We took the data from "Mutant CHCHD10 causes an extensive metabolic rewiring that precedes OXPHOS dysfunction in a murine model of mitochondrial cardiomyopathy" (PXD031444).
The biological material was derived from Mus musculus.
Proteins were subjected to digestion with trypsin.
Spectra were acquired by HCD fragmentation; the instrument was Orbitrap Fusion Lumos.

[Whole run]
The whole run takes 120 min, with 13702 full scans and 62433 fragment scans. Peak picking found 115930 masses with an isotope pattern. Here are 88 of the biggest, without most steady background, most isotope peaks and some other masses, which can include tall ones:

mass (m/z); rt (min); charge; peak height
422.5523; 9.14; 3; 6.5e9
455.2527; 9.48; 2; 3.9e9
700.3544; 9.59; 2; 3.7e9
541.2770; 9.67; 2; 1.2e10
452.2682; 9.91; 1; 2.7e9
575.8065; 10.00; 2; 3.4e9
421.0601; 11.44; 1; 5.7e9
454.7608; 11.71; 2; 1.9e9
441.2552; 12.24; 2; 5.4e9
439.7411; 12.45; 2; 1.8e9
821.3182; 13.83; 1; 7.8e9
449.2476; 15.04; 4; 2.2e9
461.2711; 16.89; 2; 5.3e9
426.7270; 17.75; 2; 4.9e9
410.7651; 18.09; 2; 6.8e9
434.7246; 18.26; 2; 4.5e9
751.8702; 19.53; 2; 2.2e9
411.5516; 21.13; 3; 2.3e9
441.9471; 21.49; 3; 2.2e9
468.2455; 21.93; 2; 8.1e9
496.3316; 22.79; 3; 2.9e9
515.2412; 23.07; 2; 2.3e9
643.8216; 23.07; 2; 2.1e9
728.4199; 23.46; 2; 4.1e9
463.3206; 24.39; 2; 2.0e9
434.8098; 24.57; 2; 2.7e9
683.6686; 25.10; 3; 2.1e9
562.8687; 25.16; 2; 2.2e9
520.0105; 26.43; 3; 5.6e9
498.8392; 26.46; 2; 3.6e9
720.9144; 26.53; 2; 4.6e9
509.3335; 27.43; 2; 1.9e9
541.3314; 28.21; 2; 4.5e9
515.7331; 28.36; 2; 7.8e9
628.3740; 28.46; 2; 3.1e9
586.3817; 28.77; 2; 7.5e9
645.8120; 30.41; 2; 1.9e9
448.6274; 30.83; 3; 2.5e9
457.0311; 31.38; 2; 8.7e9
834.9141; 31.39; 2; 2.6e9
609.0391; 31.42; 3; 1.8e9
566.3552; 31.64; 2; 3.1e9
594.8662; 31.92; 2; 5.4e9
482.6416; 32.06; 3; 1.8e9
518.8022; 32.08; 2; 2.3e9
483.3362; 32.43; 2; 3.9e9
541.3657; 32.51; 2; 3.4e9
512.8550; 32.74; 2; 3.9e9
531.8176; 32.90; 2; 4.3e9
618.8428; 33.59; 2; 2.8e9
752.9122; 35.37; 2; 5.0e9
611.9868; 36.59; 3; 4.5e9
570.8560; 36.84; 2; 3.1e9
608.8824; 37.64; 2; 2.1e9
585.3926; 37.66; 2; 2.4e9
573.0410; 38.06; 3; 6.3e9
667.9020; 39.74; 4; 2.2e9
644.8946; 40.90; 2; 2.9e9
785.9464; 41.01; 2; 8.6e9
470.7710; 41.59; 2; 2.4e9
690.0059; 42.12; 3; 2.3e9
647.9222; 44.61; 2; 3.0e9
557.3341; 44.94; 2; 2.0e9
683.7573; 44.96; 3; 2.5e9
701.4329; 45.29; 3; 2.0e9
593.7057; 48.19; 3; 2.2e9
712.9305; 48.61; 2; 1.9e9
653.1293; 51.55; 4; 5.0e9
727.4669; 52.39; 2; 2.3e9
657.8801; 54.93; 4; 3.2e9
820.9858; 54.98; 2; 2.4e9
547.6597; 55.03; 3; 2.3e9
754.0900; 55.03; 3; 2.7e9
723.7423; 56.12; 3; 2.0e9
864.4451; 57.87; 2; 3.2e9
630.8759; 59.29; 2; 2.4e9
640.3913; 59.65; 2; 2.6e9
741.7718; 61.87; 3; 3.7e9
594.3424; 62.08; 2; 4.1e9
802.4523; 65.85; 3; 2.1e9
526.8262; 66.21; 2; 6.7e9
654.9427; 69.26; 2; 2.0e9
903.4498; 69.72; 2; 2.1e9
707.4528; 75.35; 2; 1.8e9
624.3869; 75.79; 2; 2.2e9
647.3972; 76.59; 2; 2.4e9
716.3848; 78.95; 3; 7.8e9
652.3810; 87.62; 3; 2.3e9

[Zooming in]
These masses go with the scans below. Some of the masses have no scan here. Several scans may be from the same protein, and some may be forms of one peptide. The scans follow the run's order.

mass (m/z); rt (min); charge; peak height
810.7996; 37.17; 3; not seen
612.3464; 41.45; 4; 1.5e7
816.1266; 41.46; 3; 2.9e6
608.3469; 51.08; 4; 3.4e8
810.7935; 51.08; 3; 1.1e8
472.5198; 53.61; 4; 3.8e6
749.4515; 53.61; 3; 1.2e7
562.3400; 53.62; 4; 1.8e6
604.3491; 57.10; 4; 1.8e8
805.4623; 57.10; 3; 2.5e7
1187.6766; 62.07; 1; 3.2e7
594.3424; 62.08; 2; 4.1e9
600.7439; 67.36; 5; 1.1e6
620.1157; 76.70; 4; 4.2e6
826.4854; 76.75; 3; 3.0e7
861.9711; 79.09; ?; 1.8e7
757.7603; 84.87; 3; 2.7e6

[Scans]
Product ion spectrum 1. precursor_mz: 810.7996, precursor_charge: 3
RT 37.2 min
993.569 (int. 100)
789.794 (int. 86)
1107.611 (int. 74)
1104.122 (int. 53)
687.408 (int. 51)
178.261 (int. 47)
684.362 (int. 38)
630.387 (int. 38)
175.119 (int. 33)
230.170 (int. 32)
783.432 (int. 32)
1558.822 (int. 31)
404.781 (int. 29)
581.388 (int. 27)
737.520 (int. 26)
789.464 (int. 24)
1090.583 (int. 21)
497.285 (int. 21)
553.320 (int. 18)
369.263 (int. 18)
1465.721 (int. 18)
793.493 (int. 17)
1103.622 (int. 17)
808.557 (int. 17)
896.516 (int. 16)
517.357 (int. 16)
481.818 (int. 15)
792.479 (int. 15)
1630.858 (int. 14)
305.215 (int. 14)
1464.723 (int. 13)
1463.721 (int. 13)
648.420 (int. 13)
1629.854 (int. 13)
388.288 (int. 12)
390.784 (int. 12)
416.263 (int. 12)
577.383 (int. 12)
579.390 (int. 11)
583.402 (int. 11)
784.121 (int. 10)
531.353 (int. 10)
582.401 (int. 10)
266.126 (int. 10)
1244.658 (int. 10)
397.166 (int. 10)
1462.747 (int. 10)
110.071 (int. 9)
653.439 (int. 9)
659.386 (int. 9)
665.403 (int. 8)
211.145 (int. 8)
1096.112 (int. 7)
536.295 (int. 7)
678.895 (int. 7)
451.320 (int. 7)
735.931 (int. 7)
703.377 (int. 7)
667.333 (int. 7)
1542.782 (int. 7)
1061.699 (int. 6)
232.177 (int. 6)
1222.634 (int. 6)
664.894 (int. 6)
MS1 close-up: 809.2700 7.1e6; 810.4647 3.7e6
Hits:
1) (+304.21)-K(+304.21)APGVM(+15.99)DNPLVMHQLR (confidence 0.90)
Peak annotations: 110.071 -> immonium H | 175.119 -> y_1 | 211.145 -> PL internal | 266.126 -> HQ internal | 305.215 -> tag ion | 369.263 -> b_1^2+ | 397.166 -> MHQ internal | 404.781 -> b_2^2+ | 416.263 -> y_3 | 481.818 -> b_4^2+ | 497.285 -> y_8^2+ | 531.353 -> b_5^2+ | 536.295 -> y_4-17 | 553.320 -> y_4 | 667.333 -> y_5-17 | 684.362 -> y_5 | 737.520 -> b_1 | 783.432 -> y_6 | 789.464 -> p-64^3+ | 808.557 -> b_2 | 896.516 -> y_7 | 993.569 -> y_8 | 1061.699 -> b_5 | 1090.583 -> y_9-17 | 1107.611 -> y_9 | 1222.634 -> y_10 | 1558.822 -> y_14-64 | 1629.854 -> y_15-64 | 1630.858 -> y_15-64 13C

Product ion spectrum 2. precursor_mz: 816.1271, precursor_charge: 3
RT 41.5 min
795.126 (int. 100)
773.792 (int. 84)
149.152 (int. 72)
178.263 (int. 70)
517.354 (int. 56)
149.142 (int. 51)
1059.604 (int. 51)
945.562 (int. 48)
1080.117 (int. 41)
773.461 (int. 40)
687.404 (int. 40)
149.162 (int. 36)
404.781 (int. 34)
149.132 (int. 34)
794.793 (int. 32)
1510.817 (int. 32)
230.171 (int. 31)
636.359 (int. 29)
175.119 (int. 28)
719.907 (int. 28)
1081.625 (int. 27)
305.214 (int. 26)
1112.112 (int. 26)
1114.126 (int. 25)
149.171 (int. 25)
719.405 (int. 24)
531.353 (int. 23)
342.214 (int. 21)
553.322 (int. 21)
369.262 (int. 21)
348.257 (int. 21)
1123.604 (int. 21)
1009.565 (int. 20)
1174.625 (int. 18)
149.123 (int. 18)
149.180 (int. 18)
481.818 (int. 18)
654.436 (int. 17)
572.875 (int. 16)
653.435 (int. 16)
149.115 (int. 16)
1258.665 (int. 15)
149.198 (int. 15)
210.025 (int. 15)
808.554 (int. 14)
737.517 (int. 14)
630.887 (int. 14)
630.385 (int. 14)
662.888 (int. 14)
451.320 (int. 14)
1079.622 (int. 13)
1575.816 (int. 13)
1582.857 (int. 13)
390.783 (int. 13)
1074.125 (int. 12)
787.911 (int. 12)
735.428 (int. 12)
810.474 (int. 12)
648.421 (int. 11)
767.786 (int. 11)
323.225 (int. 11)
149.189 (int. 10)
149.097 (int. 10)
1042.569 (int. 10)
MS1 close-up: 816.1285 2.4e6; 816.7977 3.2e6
Relative to scan 1, the neutral mass is about 15.98 Da heavier. Shared peaks include that scan's b_1, b_1^2+, b_2, b_2^2+, b_4^2+, b_5^2+, y_1 and y_4. Moved by the same mass: that scan's y_8 to 1009.565, y_9 to 1123.604.
Hits:
1) (+304.21)-K(+304.21)APGVM(+15.99)DNPLVM(+15.99)HQLR (confidence 0.90)
Peak annotations: 175.119 -> y_1 | 305.214 -> tag ion | 369.262 -> b_1^2+ | 404.781 -> b_2^2+ | 481.818 -> b_4^2+ | 531.353 -> b_5^2+ | 553.322 -> y_4 | 636.359 -> y_5-64 | 719.405 -> b_8^2+ | 719.907 -> b_8^2+ 13C | 735.428 -> y_6-64 | 737.517 -> b_1 | 794.793 -> p-64^3+ | 808.554 -> b_2 | 945.562 -> y_8-64 | 1009.565 -> y_8 | 1059.604 -> y_9-64 | 1123.604 -> y_9

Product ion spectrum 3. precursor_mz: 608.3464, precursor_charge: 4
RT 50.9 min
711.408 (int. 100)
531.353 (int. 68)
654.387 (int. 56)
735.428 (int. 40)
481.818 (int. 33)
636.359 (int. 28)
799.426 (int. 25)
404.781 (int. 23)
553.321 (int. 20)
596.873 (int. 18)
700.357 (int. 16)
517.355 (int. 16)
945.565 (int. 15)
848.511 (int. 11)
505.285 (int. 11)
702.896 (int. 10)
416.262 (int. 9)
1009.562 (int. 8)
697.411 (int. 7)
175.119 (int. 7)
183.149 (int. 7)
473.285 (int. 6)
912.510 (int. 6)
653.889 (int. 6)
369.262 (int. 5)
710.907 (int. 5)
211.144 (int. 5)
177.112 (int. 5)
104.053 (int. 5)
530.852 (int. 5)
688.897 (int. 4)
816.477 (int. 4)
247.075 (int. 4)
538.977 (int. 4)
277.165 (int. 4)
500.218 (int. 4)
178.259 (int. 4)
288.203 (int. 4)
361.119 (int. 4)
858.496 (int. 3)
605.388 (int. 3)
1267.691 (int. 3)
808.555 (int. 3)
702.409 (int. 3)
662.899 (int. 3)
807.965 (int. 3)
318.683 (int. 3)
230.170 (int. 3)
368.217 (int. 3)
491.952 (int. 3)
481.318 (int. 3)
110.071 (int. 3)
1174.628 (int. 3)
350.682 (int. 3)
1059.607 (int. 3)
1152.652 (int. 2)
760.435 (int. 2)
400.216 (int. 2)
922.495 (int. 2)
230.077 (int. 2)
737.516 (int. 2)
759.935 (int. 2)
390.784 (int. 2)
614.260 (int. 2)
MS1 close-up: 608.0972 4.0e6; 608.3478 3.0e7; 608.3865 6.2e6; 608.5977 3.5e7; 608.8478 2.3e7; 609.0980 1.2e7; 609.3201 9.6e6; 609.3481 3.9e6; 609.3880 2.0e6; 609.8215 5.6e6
The same neutral mass as scan 1, in a different charge state, but 14 min later. A modification may sit on another residue here, which would move the fragments between the two sites. The peaks in common include that scan's b_1^2+, b_2, b_2^2+, b_4^2+, b_5^2+, y_1, y_3 and y_4.
Hits:
1) (+304.21)-K(+304.21)APGVMDNPLVM(+15.99)HQLR (confidence 0.99)
Peak annotations: 104.053 -> immonium M | 110.071 -> immonium H | 175.119 -> y_1 | 183.149 -> PL-28 internal | 211.144 -> PL internal | 230.077 -> DN internal | 247.075 -> MD internal | 277.165 -> y_4^2+ | 288.203 -> y_2 | 318.683 -> y_5-64^2+ | 350.682 -> y_5^2+ | 361.119 -> MDN internal | 368.217 -> y_6-64^2+ | 369.262 -> b_1^2+ | 400.216 -> y_6^2+ | 404.781 -> b_2^2+ | 416.262 -> y_3 | 473.285 -> y_8-64^2+ | 481.818 -> b_4^2+ | 500.218 -> PGVMD internal | 505.285 -> y_8^2+ | 531.353 -> b_5^2+ | 553.321 -> y_4 | 596.873 -> b_6^2+ | 614.260 -> PGVMDN internal | 636.359 -> y_5-64 | 654.387 -> b_7^2+ | 700.357 -> y_5 | 702.409 -> b_8-18^2+ | 702.896 -> b_8-17^2+ | 711.408 -> b_8^2+ | 735.428 -> y_6-64 | 737.516 -> b_1 | 759.935 -> b_9^2+ | 760.435 -> b_9^2+ 13C | 799.426 -> y_6 | 807.965 -> b_10-17^2+ | 808.555 -> b_2 | 816.477 -> b_10^2+ | 848.511 -> y_7-64 | 912.510 -> y_7 | 945.565 -> y_8-64 | 1009.562 -> y_8 | 1059.607 -> y_9-64 | 1174.628 -> y_10-64

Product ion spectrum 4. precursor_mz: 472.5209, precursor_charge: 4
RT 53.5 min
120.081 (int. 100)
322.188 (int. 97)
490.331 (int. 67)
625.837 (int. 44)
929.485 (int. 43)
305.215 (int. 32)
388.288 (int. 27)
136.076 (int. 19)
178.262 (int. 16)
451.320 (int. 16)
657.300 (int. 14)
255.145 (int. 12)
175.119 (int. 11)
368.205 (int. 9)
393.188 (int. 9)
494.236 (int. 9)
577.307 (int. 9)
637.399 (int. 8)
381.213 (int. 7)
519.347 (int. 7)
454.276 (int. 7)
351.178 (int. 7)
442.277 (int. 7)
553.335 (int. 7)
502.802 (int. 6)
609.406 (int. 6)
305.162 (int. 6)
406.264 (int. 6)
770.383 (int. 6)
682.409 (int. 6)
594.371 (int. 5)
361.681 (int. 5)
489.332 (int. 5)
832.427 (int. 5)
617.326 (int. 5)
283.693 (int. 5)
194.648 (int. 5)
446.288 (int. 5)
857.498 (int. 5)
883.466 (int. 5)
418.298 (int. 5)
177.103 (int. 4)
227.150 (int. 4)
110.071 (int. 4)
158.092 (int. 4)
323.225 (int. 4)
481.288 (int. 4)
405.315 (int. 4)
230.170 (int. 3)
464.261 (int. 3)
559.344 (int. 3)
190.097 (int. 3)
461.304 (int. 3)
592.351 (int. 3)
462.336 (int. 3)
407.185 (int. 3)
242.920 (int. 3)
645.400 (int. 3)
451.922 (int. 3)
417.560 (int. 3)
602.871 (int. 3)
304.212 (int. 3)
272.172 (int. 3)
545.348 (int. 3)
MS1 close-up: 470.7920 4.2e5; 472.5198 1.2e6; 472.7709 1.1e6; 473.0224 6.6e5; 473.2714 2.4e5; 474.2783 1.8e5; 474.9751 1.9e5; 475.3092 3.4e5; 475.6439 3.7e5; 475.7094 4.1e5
Hits:
1) K(+304.21)GFPNRILYGDFR (confidence 0.98)
Peak annotations: 120.081 -> immonium F | 136.076 -> immonium Y | 158.092 -> y_1-17 | 175.119 -> y_1 | 305.162 -> y_2-17 | 305.215 -> tag ion | 322.188 -> y_2 | 368.205 -> PNR internal | 405.315 -> a_1 | 417.560 -> y_10^3+ | 462.336 -> a_2 | 481.288 -> PNRI internal | 490.331 -> b_2 | 494.236 -> y_4 | 502.802 -> b_6^2+ | 559.344 -> b_7^2+ | 577.307 -> y_9^2+ | 594.371 -> PNRIL internal | 609.406 -> a_3 | 617.326 -> y_10-17^2+ | 625.837 -> y_10^2+ | 637.399 -> b_3 | 657.300 -> y_5 | 770.383 -> y_6 | 883.466 -> y_7

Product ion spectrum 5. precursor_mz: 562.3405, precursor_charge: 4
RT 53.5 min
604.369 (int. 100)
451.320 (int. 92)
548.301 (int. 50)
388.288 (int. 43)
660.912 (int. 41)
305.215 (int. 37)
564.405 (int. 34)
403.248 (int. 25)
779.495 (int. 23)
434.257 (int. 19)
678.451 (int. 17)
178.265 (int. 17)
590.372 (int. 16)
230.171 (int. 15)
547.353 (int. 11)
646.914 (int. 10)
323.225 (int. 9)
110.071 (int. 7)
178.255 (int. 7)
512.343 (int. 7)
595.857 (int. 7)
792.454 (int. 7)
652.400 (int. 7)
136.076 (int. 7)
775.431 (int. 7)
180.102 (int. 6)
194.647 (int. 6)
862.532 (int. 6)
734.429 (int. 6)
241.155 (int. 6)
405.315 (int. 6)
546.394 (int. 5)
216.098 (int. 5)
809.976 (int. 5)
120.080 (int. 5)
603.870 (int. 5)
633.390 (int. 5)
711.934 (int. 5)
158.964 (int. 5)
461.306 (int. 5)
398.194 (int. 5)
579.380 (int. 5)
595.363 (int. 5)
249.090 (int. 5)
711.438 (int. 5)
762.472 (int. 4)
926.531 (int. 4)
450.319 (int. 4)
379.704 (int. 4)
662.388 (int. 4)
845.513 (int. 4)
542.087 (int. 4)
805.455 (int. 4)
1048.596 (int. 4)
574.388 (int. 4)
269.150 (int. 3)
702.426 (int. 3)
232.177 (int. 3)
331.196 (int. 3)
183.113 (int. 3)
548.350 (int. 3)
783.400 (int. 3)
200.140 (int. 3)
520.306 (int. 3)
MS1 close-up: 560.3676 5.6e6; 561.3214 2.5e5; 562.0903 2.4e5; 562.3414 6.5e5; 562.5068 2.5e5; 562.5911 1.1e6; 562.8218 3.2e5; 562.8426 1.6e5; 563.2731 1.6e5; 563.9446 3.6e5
Hits:
1) (+304.21)-ENLNK(+304.21)LM(+15.99)TNLK(+304.21) (confidence 0.99)
Peak annotations: 216.098 -> TN internal | 249.090 -> M(+15.99)T internal | 305.215 -> tag ion | 434.257 -> b_1 | 451.320 -> y_1 | 520.306 -> y_6^2+ | 546.394 -> y_2-18 | 547.353 -> NK(+304.21) internal | 548.301 -> b_2 | 564.405 -> y_2 | 595.363 -> b_5-18^2+ | 595.857 -> b_5-17^2+ | 604.369 -> b_5^2+ | 633.390 -> a_3 | 652.400 -> b_6-17^2+ | 660.912 -> b_6^2+ | 678.451 -> y_3 | 734.429 -> b_7^2+ | 762.472 -> y_4-17 | 775.431 -> b_4 | 779.495 -> y_4 | 862.532 -> y_5-64 | 926.531 -> y_5

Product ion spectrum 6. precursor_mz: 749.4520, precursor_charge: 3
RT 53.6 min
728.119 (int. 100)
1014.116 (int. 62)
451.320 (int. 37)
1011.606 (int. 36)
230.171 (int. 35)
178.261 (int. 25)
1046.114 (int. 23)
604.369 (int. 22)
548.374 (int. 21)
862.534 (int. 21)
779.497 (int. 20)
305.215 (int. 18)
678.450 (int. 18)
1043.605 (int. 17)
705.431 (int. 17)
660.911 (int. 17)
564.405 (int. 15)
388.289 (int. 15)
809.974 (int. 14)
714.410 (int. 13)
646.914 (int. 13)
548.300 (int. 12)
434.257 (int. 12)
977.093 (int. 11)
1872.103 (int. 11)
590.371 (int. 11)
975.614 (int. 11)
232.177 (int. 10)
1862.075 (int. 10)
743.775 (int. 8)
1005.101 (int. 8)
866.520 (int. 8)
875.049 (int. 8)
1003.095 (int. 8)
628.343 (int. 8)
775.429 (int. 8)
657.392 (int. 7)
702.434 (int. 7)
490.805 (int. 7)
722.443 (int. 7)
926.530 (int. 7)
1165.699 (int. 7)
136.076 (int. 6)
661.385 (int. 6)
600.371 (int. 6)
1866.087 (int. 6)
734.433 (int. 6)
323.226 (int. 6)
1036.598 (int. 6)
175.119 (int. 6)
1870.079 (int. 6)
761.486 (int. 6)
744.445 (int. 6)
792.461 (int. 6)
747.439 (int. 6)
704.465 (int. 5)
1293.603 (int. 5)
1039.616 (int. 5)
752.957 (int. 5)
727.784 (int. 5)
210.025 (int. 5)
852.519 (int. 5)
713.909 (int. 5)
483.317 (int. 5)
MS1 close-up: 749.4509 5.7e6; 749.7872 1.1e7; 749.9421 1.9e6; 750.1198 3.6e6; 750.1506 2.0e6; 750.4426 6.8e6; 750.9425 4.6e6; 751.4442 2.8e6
The same neutral mass as scan 5, at another charge and at about the same time. Shared peaks include that scan's b_5^2+, b_6^2+, b_7^2+, y_1, y_2, y_3, y_4 and y_5.
Hits:
1) (+304.21)-ENLNK(+304.21)LM(+15.99)TNLK(+304.21) (confidence 0.99)
Peak annotations: 305.215 -> tag ion | 434.257 -> b_1 | 451.320 -> y_1 | 548.300 -> b_2 | 564.405 -> y_2 | 604.369 -> b_5^2+ | 660.911 -> b_6^2+ | 661.385 -> b_3 | 678.450 -> y_3 | 728.119 -> p-64^3+ | 734.433 -> b_7^2+ | 743.775 -> p-17^3+ | 761.486 -> y_4-18 | 775.429 -> b_4 | 779.497 -> y_4 | 862.534 -> y_5-64 | 926.530 -> y_5 | 975.614 -> y_6-64 | 1039.616 -> y_6

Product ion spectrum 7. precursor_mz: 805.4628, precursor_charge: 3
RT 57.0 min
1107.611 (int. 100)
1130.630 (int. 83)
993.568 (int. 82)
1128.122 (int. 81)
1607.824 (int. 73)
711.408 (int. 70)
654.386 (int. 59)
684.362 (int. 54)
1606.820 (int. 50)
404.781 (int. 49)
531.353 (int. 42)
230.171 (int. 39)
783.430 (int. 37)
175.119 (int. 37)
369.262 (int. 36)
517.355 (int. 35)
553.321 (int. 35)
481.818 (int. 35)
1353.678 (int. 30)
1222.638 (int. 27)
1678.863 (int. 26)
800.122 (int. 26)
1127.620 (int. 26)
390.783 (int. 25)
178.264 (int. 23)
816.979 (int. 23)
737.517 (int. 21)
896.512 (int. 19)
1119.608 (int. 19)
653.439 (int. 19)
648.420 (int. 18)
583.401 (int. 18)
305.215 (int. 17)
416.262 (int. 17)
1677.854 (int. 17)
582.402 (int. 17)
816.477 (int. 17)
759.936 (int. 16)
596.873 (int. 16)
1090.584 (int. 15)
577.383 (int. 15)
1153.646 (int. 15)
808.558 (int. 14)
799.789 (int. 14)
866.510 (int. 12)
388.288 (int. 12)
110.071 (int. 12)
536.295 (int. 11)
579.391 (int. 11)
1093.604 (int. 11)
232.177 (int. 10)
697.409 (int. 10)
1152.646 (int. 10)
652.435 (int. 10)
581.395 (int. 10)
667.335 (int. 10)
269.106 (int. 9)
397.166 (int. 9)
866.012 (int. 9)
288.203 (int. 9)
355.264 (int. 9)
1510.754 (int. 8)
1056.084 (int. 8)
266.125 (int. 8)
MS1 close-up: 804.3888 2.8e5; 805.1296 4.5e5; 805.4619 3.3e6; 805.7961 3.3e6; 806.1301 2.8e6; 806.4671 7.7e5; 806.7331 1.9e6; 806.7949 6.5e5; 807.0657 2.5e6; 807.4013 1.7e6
Relative to scan 3, this peptide measures about 15.99 Da lighter. Recurring here: that scan's b_7^2+, b_8^2+, b_9^2+, b_10^2+, y_1, y_2, y_3 and y_4. Moved by the same mass: scan 3's y_5 to 684.362, y_6 to 783.430, y_7 to 896.512, y_8 to 993.568.
Hits:
1) (+304.21)-K(+304.21)APGVMDNPLVMHQLR (confidence 0.99)
Peak annotations: 110.071 -> immonium H | 175.119 -> y_1 | 266.125 -> HQ internal | 269.106 -> MH internal | 288.203 -> y_2 | 305.215 -> tag ion | 369.262 -> b_1^2+ | 397.166 -> MHQ internal | 404.781 -> b_2^2+ | 416.262 -> y_3 | 481.818 -> b_4^2+ | 531.353 -> b_5^2+ | 536.295 -> y_4-17 | 553.321 -> y_4 | 596.873 -> b_6^2+ | 654.386 -> b_7^2+ | 667.335 -> y_5-17 | 684.362 -> y_5 | 711.408 -> b_8^2+ | 737.517 -> b_1 | 759.936 -> b_9^2+ | 783.430 -> y_6 | 799.789 -> p-17^3+ | 800.122 -> p-17^3+ 13C | 808.558 -> b_2 | 816.477 -> b_10^2+ | 816.979 -> b_10^2+ 13C | 866.012 -> b_11^2+ | 866.510 -> b_11^2+ 13C | 896.512 -> y_7 | 993.568 -> y_8 | 1090.584 -> y_9-17 | 1107.611 -> y_9 | 1222.638 -> y_10 | 1353.678 -> y_11 | 1606.820 -> y_14 | 1607.824 -> y_14 13C | 1677.854 -> y_15 | 1678.863 -> y_15 13C

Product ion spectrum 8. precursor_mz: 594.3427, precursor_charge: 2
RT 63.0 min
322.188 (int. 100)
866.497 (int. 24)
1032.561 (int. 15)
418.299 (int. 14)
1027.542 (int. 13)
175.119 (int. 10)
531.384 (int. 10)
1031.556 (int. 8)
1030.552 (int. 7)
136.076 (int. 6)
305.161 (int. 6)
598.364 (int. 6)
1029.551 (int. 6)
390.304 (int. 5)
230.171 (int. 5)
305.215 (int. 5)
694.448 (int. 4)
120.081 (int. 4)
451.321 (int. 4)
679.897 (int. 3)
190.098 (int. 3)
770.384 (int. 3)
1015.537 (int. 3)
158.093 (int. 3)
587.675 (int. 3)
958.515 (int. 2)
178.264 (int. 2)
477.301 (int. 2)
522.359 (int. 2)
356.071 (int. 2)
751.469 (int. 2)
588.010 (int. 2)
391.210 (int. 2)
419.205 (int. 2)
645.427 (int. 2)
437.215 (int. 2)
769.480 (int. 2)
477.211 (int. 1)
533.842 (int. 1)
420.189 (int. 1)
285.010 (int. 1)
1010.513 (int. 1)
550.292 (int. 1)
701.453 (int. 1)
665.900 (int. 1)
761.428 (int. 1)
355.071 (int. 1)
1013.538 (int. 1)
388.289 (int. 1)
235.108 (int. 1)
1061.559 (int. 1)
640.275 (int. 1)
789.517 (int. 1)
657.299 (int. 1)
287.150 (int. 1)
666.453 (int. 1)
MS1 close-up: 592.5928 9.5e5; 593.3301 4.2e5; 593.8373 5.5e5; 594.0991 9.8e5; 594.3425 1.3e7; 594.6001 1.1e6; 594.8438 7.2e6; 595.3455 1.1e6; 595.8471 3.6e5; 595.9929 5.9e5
Relative to scan 4, the neutral mass is about 699.38 Da lighter. Recurring here: scan 4's y_1, y_2, y_5 and y_6.
Hits:
1) (+304.21)-ILYGDFR (confidence 0.99)
Peak annotations: 120.081 -> immonium F | 136.076 -> immonium Y | 158.093 -> y_1-17 | 175.119 -> y_1 | 305.161 -> y_2-17 | 305.215 -> tag ion | 322.188 -> y_2 | 390.304 -> a_1 | 418.299 -> b_1 | 419.205 -> y_3-18 | 420.189 -> y_3-17 | 437.215 -> y_3 | 477.211 -> y_4-17 | 531.384 -> b_2 | 640.275 -> y_5-17 | 657.299 -> y_5 | 666.453 -> a_3 | 694.448 -> b_3 | 751.469 -> b_4 | 770.384 -> y_6 | 866.497 -> b_5

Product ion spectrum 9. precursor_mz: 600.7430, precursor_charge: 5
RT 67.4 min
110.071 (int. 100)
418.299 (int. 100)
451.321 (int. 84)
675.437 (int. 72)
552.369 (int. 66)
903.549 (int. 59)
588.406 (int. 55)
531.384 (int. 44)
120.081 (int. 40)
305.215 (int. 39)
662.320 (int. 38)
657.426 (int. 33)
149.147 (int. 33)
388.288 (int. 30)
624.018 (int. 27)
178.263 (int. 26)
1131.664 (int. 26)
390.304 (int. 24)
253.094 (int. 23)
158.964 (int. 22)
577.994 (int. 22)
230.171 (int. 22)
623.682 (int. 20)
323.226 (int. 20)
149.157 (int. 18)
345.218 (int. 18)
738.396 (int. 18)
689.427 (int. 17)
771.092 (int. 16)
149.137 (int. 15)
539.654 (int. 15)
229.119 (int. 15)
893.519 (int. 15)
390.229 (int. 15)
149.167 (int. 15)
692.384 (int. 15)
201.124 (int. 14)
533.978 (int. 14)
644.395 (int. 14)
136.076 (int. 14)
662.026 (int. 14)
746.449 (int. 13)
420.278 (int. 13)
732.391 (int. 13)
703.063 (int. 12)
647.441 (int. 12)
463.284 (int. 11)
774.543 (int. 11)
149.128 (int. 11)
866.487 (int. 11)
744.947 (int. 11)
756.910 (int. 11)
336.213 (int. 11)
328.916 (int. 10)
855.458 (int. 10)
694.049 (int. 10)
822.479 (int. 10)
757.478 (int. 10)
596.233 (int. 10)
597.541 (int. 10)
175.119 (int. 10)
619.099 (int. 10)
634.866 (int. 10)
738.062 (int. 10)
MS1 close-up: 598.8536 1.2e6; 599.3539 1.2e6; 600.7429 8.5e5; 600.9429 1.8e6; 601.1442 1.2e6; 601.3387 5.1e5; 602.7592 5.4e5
Hits:
1) (+304.21)-LLGSLDIDHN(+0.98)QYK(+304.21)FGHTK(+304.21) (confidence 0.85)
2) (+304.21)-LLGSLDIDHNQ(+0.98)YK(+304.21)FGHTK(+304.21) (confidence 0.10)
These differ only in where the modification sits.
Peak annotations (best match): 110.071 -> immonium H | 120.081 -> immonium F | 136.076 -> immonium Y | 201.124 -> SL internal | 229.119 -> LD internal | 253.094 -> DH internal | 305.215 -> tag ion | 336.213 -> y_3-18^2+ | 345.218 -> y_3^2+ | 390.304 -> a_1 | 418.299 -> b_1 | 451.321 -> y_1 | 531.384 -> b_2 | 539.654 -> y_8^3+ | 552.369 -> y_2 | 577.994 -> y_9^3+ | 588.406 -> b_3 | 623.682 -> y_10^3+ | 624.018 -> y_10^3+ 13C | 634.866 -> b_9^2+ | 647.441 -> a_4 | 657.426 -> b_4-18 | 662.026 -> y_11^3+ | 675.437 -> b_4 | 689.427 -> y_3 | 692.384 -> b_10^2+ | 703.063 -> b_13^3+ | 738.062 -> y_13^3+ | 738.396 -> y_13^3+ 13C | 744.947 -> y_7^2+ | 746.449 -> y_4 | 771.092 -> b_15^3+ | 866.487 -> y_9^2+ | 893.519 -> y_5 | 903.549 -> b_6 | 1131.664 -> b_8

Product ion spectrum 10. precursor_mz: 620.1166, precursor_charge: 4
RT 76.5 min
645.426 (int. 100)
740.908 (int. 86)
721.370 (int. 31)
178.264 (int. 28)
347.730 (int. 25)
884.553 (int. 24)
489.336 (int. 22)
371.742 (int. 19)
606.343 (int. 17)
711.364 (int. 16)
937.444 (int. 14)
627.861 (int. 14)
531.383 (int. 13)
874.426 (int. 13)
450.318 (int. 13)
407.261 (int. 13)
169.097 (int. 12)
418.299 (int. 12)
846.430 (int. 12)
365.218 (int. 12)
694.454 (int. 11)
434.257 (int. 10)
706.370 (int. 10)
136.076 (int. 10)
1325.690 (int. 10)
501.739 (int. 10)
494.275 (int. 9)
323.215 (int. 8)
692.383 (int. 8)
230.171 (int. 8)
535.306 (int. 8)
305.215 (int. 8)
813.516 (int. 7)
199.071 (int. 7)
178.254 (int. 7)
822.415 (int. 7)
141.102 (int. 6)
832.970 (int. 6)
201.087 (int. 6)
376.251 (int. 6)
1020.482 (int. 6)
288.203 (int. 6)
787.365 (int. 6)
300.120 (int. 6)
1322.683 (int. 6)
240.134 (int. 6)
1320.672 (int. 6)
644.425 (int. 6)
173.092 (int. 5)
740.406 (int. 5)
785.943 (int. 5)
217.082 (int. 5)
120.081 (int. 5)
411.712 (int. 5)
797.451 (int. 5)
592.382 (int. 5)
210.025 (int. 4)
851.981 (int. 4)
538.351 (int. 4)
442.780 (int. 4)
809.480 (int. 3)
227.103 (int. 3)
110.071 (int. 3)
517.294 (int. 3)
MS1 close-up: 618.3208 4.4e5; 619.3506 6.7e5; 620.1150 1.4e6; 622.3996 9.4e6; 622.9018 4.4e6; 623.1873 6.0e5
Hits:
1) (+304.21)-ILNPAAIPEGQFIDSRK(+304.21) (confidence 0.99)
Peak annotations: 120.081 -> immonium F | 141.102 -> PA-28 internal | 169.097 -> PA internal | 227.103 -> PE internal | 240.134 -> PAA internal | 305.215 -> tag ion | 347.730 -> y_3^2+ | 418.299 -> b_1 | 494.275 -> y_10^3+ | 531.383 -> b_2 | 627.861 -> y_8^2+ | 645.426 -> b_3 | 692.383 -> y_9^2+ | 694.454 -> y_3 | 740.908 -> y_10^2+ | 797.451 -> y_11^2+ | 809.480 -> y_4 | 813.516 -> b_5 | 832.970 -> y_12^2+ | 884.553 -> b_6

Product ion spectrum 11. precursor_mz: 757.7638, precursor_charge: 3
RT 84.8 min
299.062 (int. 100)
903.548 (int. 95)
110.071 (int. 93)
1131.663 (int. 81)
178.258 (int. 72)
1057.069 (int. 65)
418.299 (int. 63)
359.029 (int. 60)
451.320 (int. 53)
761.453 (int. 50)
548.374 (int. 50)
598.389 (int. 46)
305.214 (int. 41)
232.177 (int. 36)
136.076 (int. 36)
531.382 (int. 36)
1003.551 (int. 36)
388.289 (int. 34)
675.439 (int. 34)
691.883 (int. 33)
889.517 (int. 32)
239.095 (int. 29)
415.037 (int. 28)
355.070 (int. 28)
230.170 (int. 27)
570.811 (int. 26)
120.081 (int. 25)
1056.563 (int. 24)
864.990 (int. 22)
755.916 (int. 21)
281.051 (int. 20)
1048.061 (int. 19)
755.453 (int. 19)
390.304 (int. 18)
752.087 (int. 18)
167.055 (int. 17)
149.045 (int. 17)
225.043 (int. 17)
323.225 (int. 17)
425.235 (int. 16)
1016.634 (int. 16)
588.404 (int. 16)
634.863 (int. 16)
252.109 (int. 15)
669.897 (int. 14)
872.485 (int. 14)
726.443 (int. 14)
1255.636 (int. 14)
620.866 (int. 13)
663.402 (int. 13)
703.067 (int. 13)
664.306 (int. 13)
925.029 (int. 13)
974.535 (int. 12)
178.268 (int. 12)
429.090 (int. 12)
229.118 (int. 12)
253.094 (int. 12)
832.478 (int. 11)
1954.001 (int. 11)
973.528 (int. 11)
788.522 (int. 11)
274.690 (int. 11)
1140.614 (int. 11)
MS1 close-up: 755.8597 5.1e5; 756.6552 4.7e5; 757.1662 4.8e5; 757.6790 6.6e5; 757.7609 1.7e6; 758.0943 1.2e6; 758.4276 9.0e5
Relative to scan 9, this peptide measures about 728.41 Da lighter. Shared peaks include scan 9's b_1, b_2, b_3, b_4, b_6, b_8 and b_9^2+.
Hits:
1) (+304.21)-LLGSLDIDHNQYK(+304.21)F (confidence 0.99)
Peak annotations: 110.071 -> immonium H | 120.081 -> immonium F | 136.076 -> immonium Y | 229.118 -> LD internal | 252.109 -> HN internal | 253.094 -> DH internal | 305.214 -> tag ion | 390.304 -> a_1 | 418.299 -> b_1 | 531.382 -> b_2 | 570.811 -> y_6^2+ | 588.404 -> b_3 | 598.389 -> y_2 | 634.863 -> b_9^2+ | 675.439 -> b_4 | 691.883 -> b_10^2+ | 752.087 -> p-17^3+ | 755.916 -> b_11^2+ | 761.453 -> y_3 | 788.522 -> b_5 | 872.485 -> y_4-17 | 889.517 -> y_4 | 903.548 -> b_6 | 1003.551 -> y_5 | 1016.634 -> b_7 | 1131.663 -> b_8 | 1140.614 -> y_6 | 1255.636 -> y_7

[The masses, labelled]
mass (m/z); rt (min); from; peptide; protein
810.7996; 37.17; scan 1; (+304.21)-K(+304.21)APGVM(+15.99)DNPLVMHQLR; Myh6
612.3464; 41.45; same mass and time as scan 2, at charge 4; (+304.21)-K(+304.21)APGVM(+15.99)DNPLVM(+15.99)HQLR; Myh6
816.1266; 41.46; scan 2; (+304.21)-K(+304.21)APGVM(+15.99)DNPLVM(+15.99)HQLR; Myh6
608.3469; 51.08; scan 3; (+304.21)-K(+304.21)APGVMDNPLVM(+15.99)HQLR; Myh6
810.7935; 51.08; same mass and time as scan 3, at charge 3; (+304.21)-K(+304.21)APGVMDNPLVM(+15.99)HQLR; Myh6
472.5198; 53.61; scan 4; K(+304.21)GFPNRILYGDFR; Myh6 (or a close relative)
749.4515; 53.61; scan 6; (+304.21)-ENLNK(+304.21)LM(+15.99)TNLK(+304.21); Myh6 (or a close relative)
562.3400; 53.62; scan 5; (+304.21)-ENLNK(+304.21)LM(+15.99)TNLK(+304.21); Myh6 (or a close relative)
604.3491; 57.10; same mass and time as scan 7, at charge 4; (+304.21)-K(+304.21)APGVMDNPLVMHQLR; Myh6
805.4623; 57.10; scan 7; (+304.21)-K(+304.21)APGVMDNPLVMHQLR; Myh6
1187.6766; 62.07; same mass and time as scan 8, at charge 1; (+304.21)-ILYGDFR; Myh6 (or a close relative)
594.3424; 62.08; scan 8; (+304.21)-ILYGDFR; Myh6 (or a close relative)
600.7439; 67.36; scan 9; (+304.21)-LLGSLDIDHN(+0.98)QYK(+304.21)FGHTK(+304.21) (site uncertain); Myh6 (or a close relative)
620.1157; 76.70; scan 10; (+304.21)-ILNPAAIPEGQFIDSRK(+304.21); Myh6 (or a close relative)
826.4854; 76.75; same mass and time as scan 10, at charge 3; (+304.21)-ILNPAAIPEGQFIDSRK(+304.21); Myh6 (or a close relative)
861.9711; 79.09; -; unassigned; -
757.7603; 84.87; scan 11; (+304.21)-LLGSLDIDHNQYK(+304.21)F; Myh6 (or a close relative)

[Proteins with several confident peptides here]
- Scans 1, 2, 3, 4, 5, 6, 7, 8, 9, 10 and 11: 7 peptides of Myosin-6 (Myh6, Q02566). These scans cover residues 655-665, 681-696, 709-721, 726-742 and 747-764 of its 1938 residues. 6 of the peptides could also come from a close relative.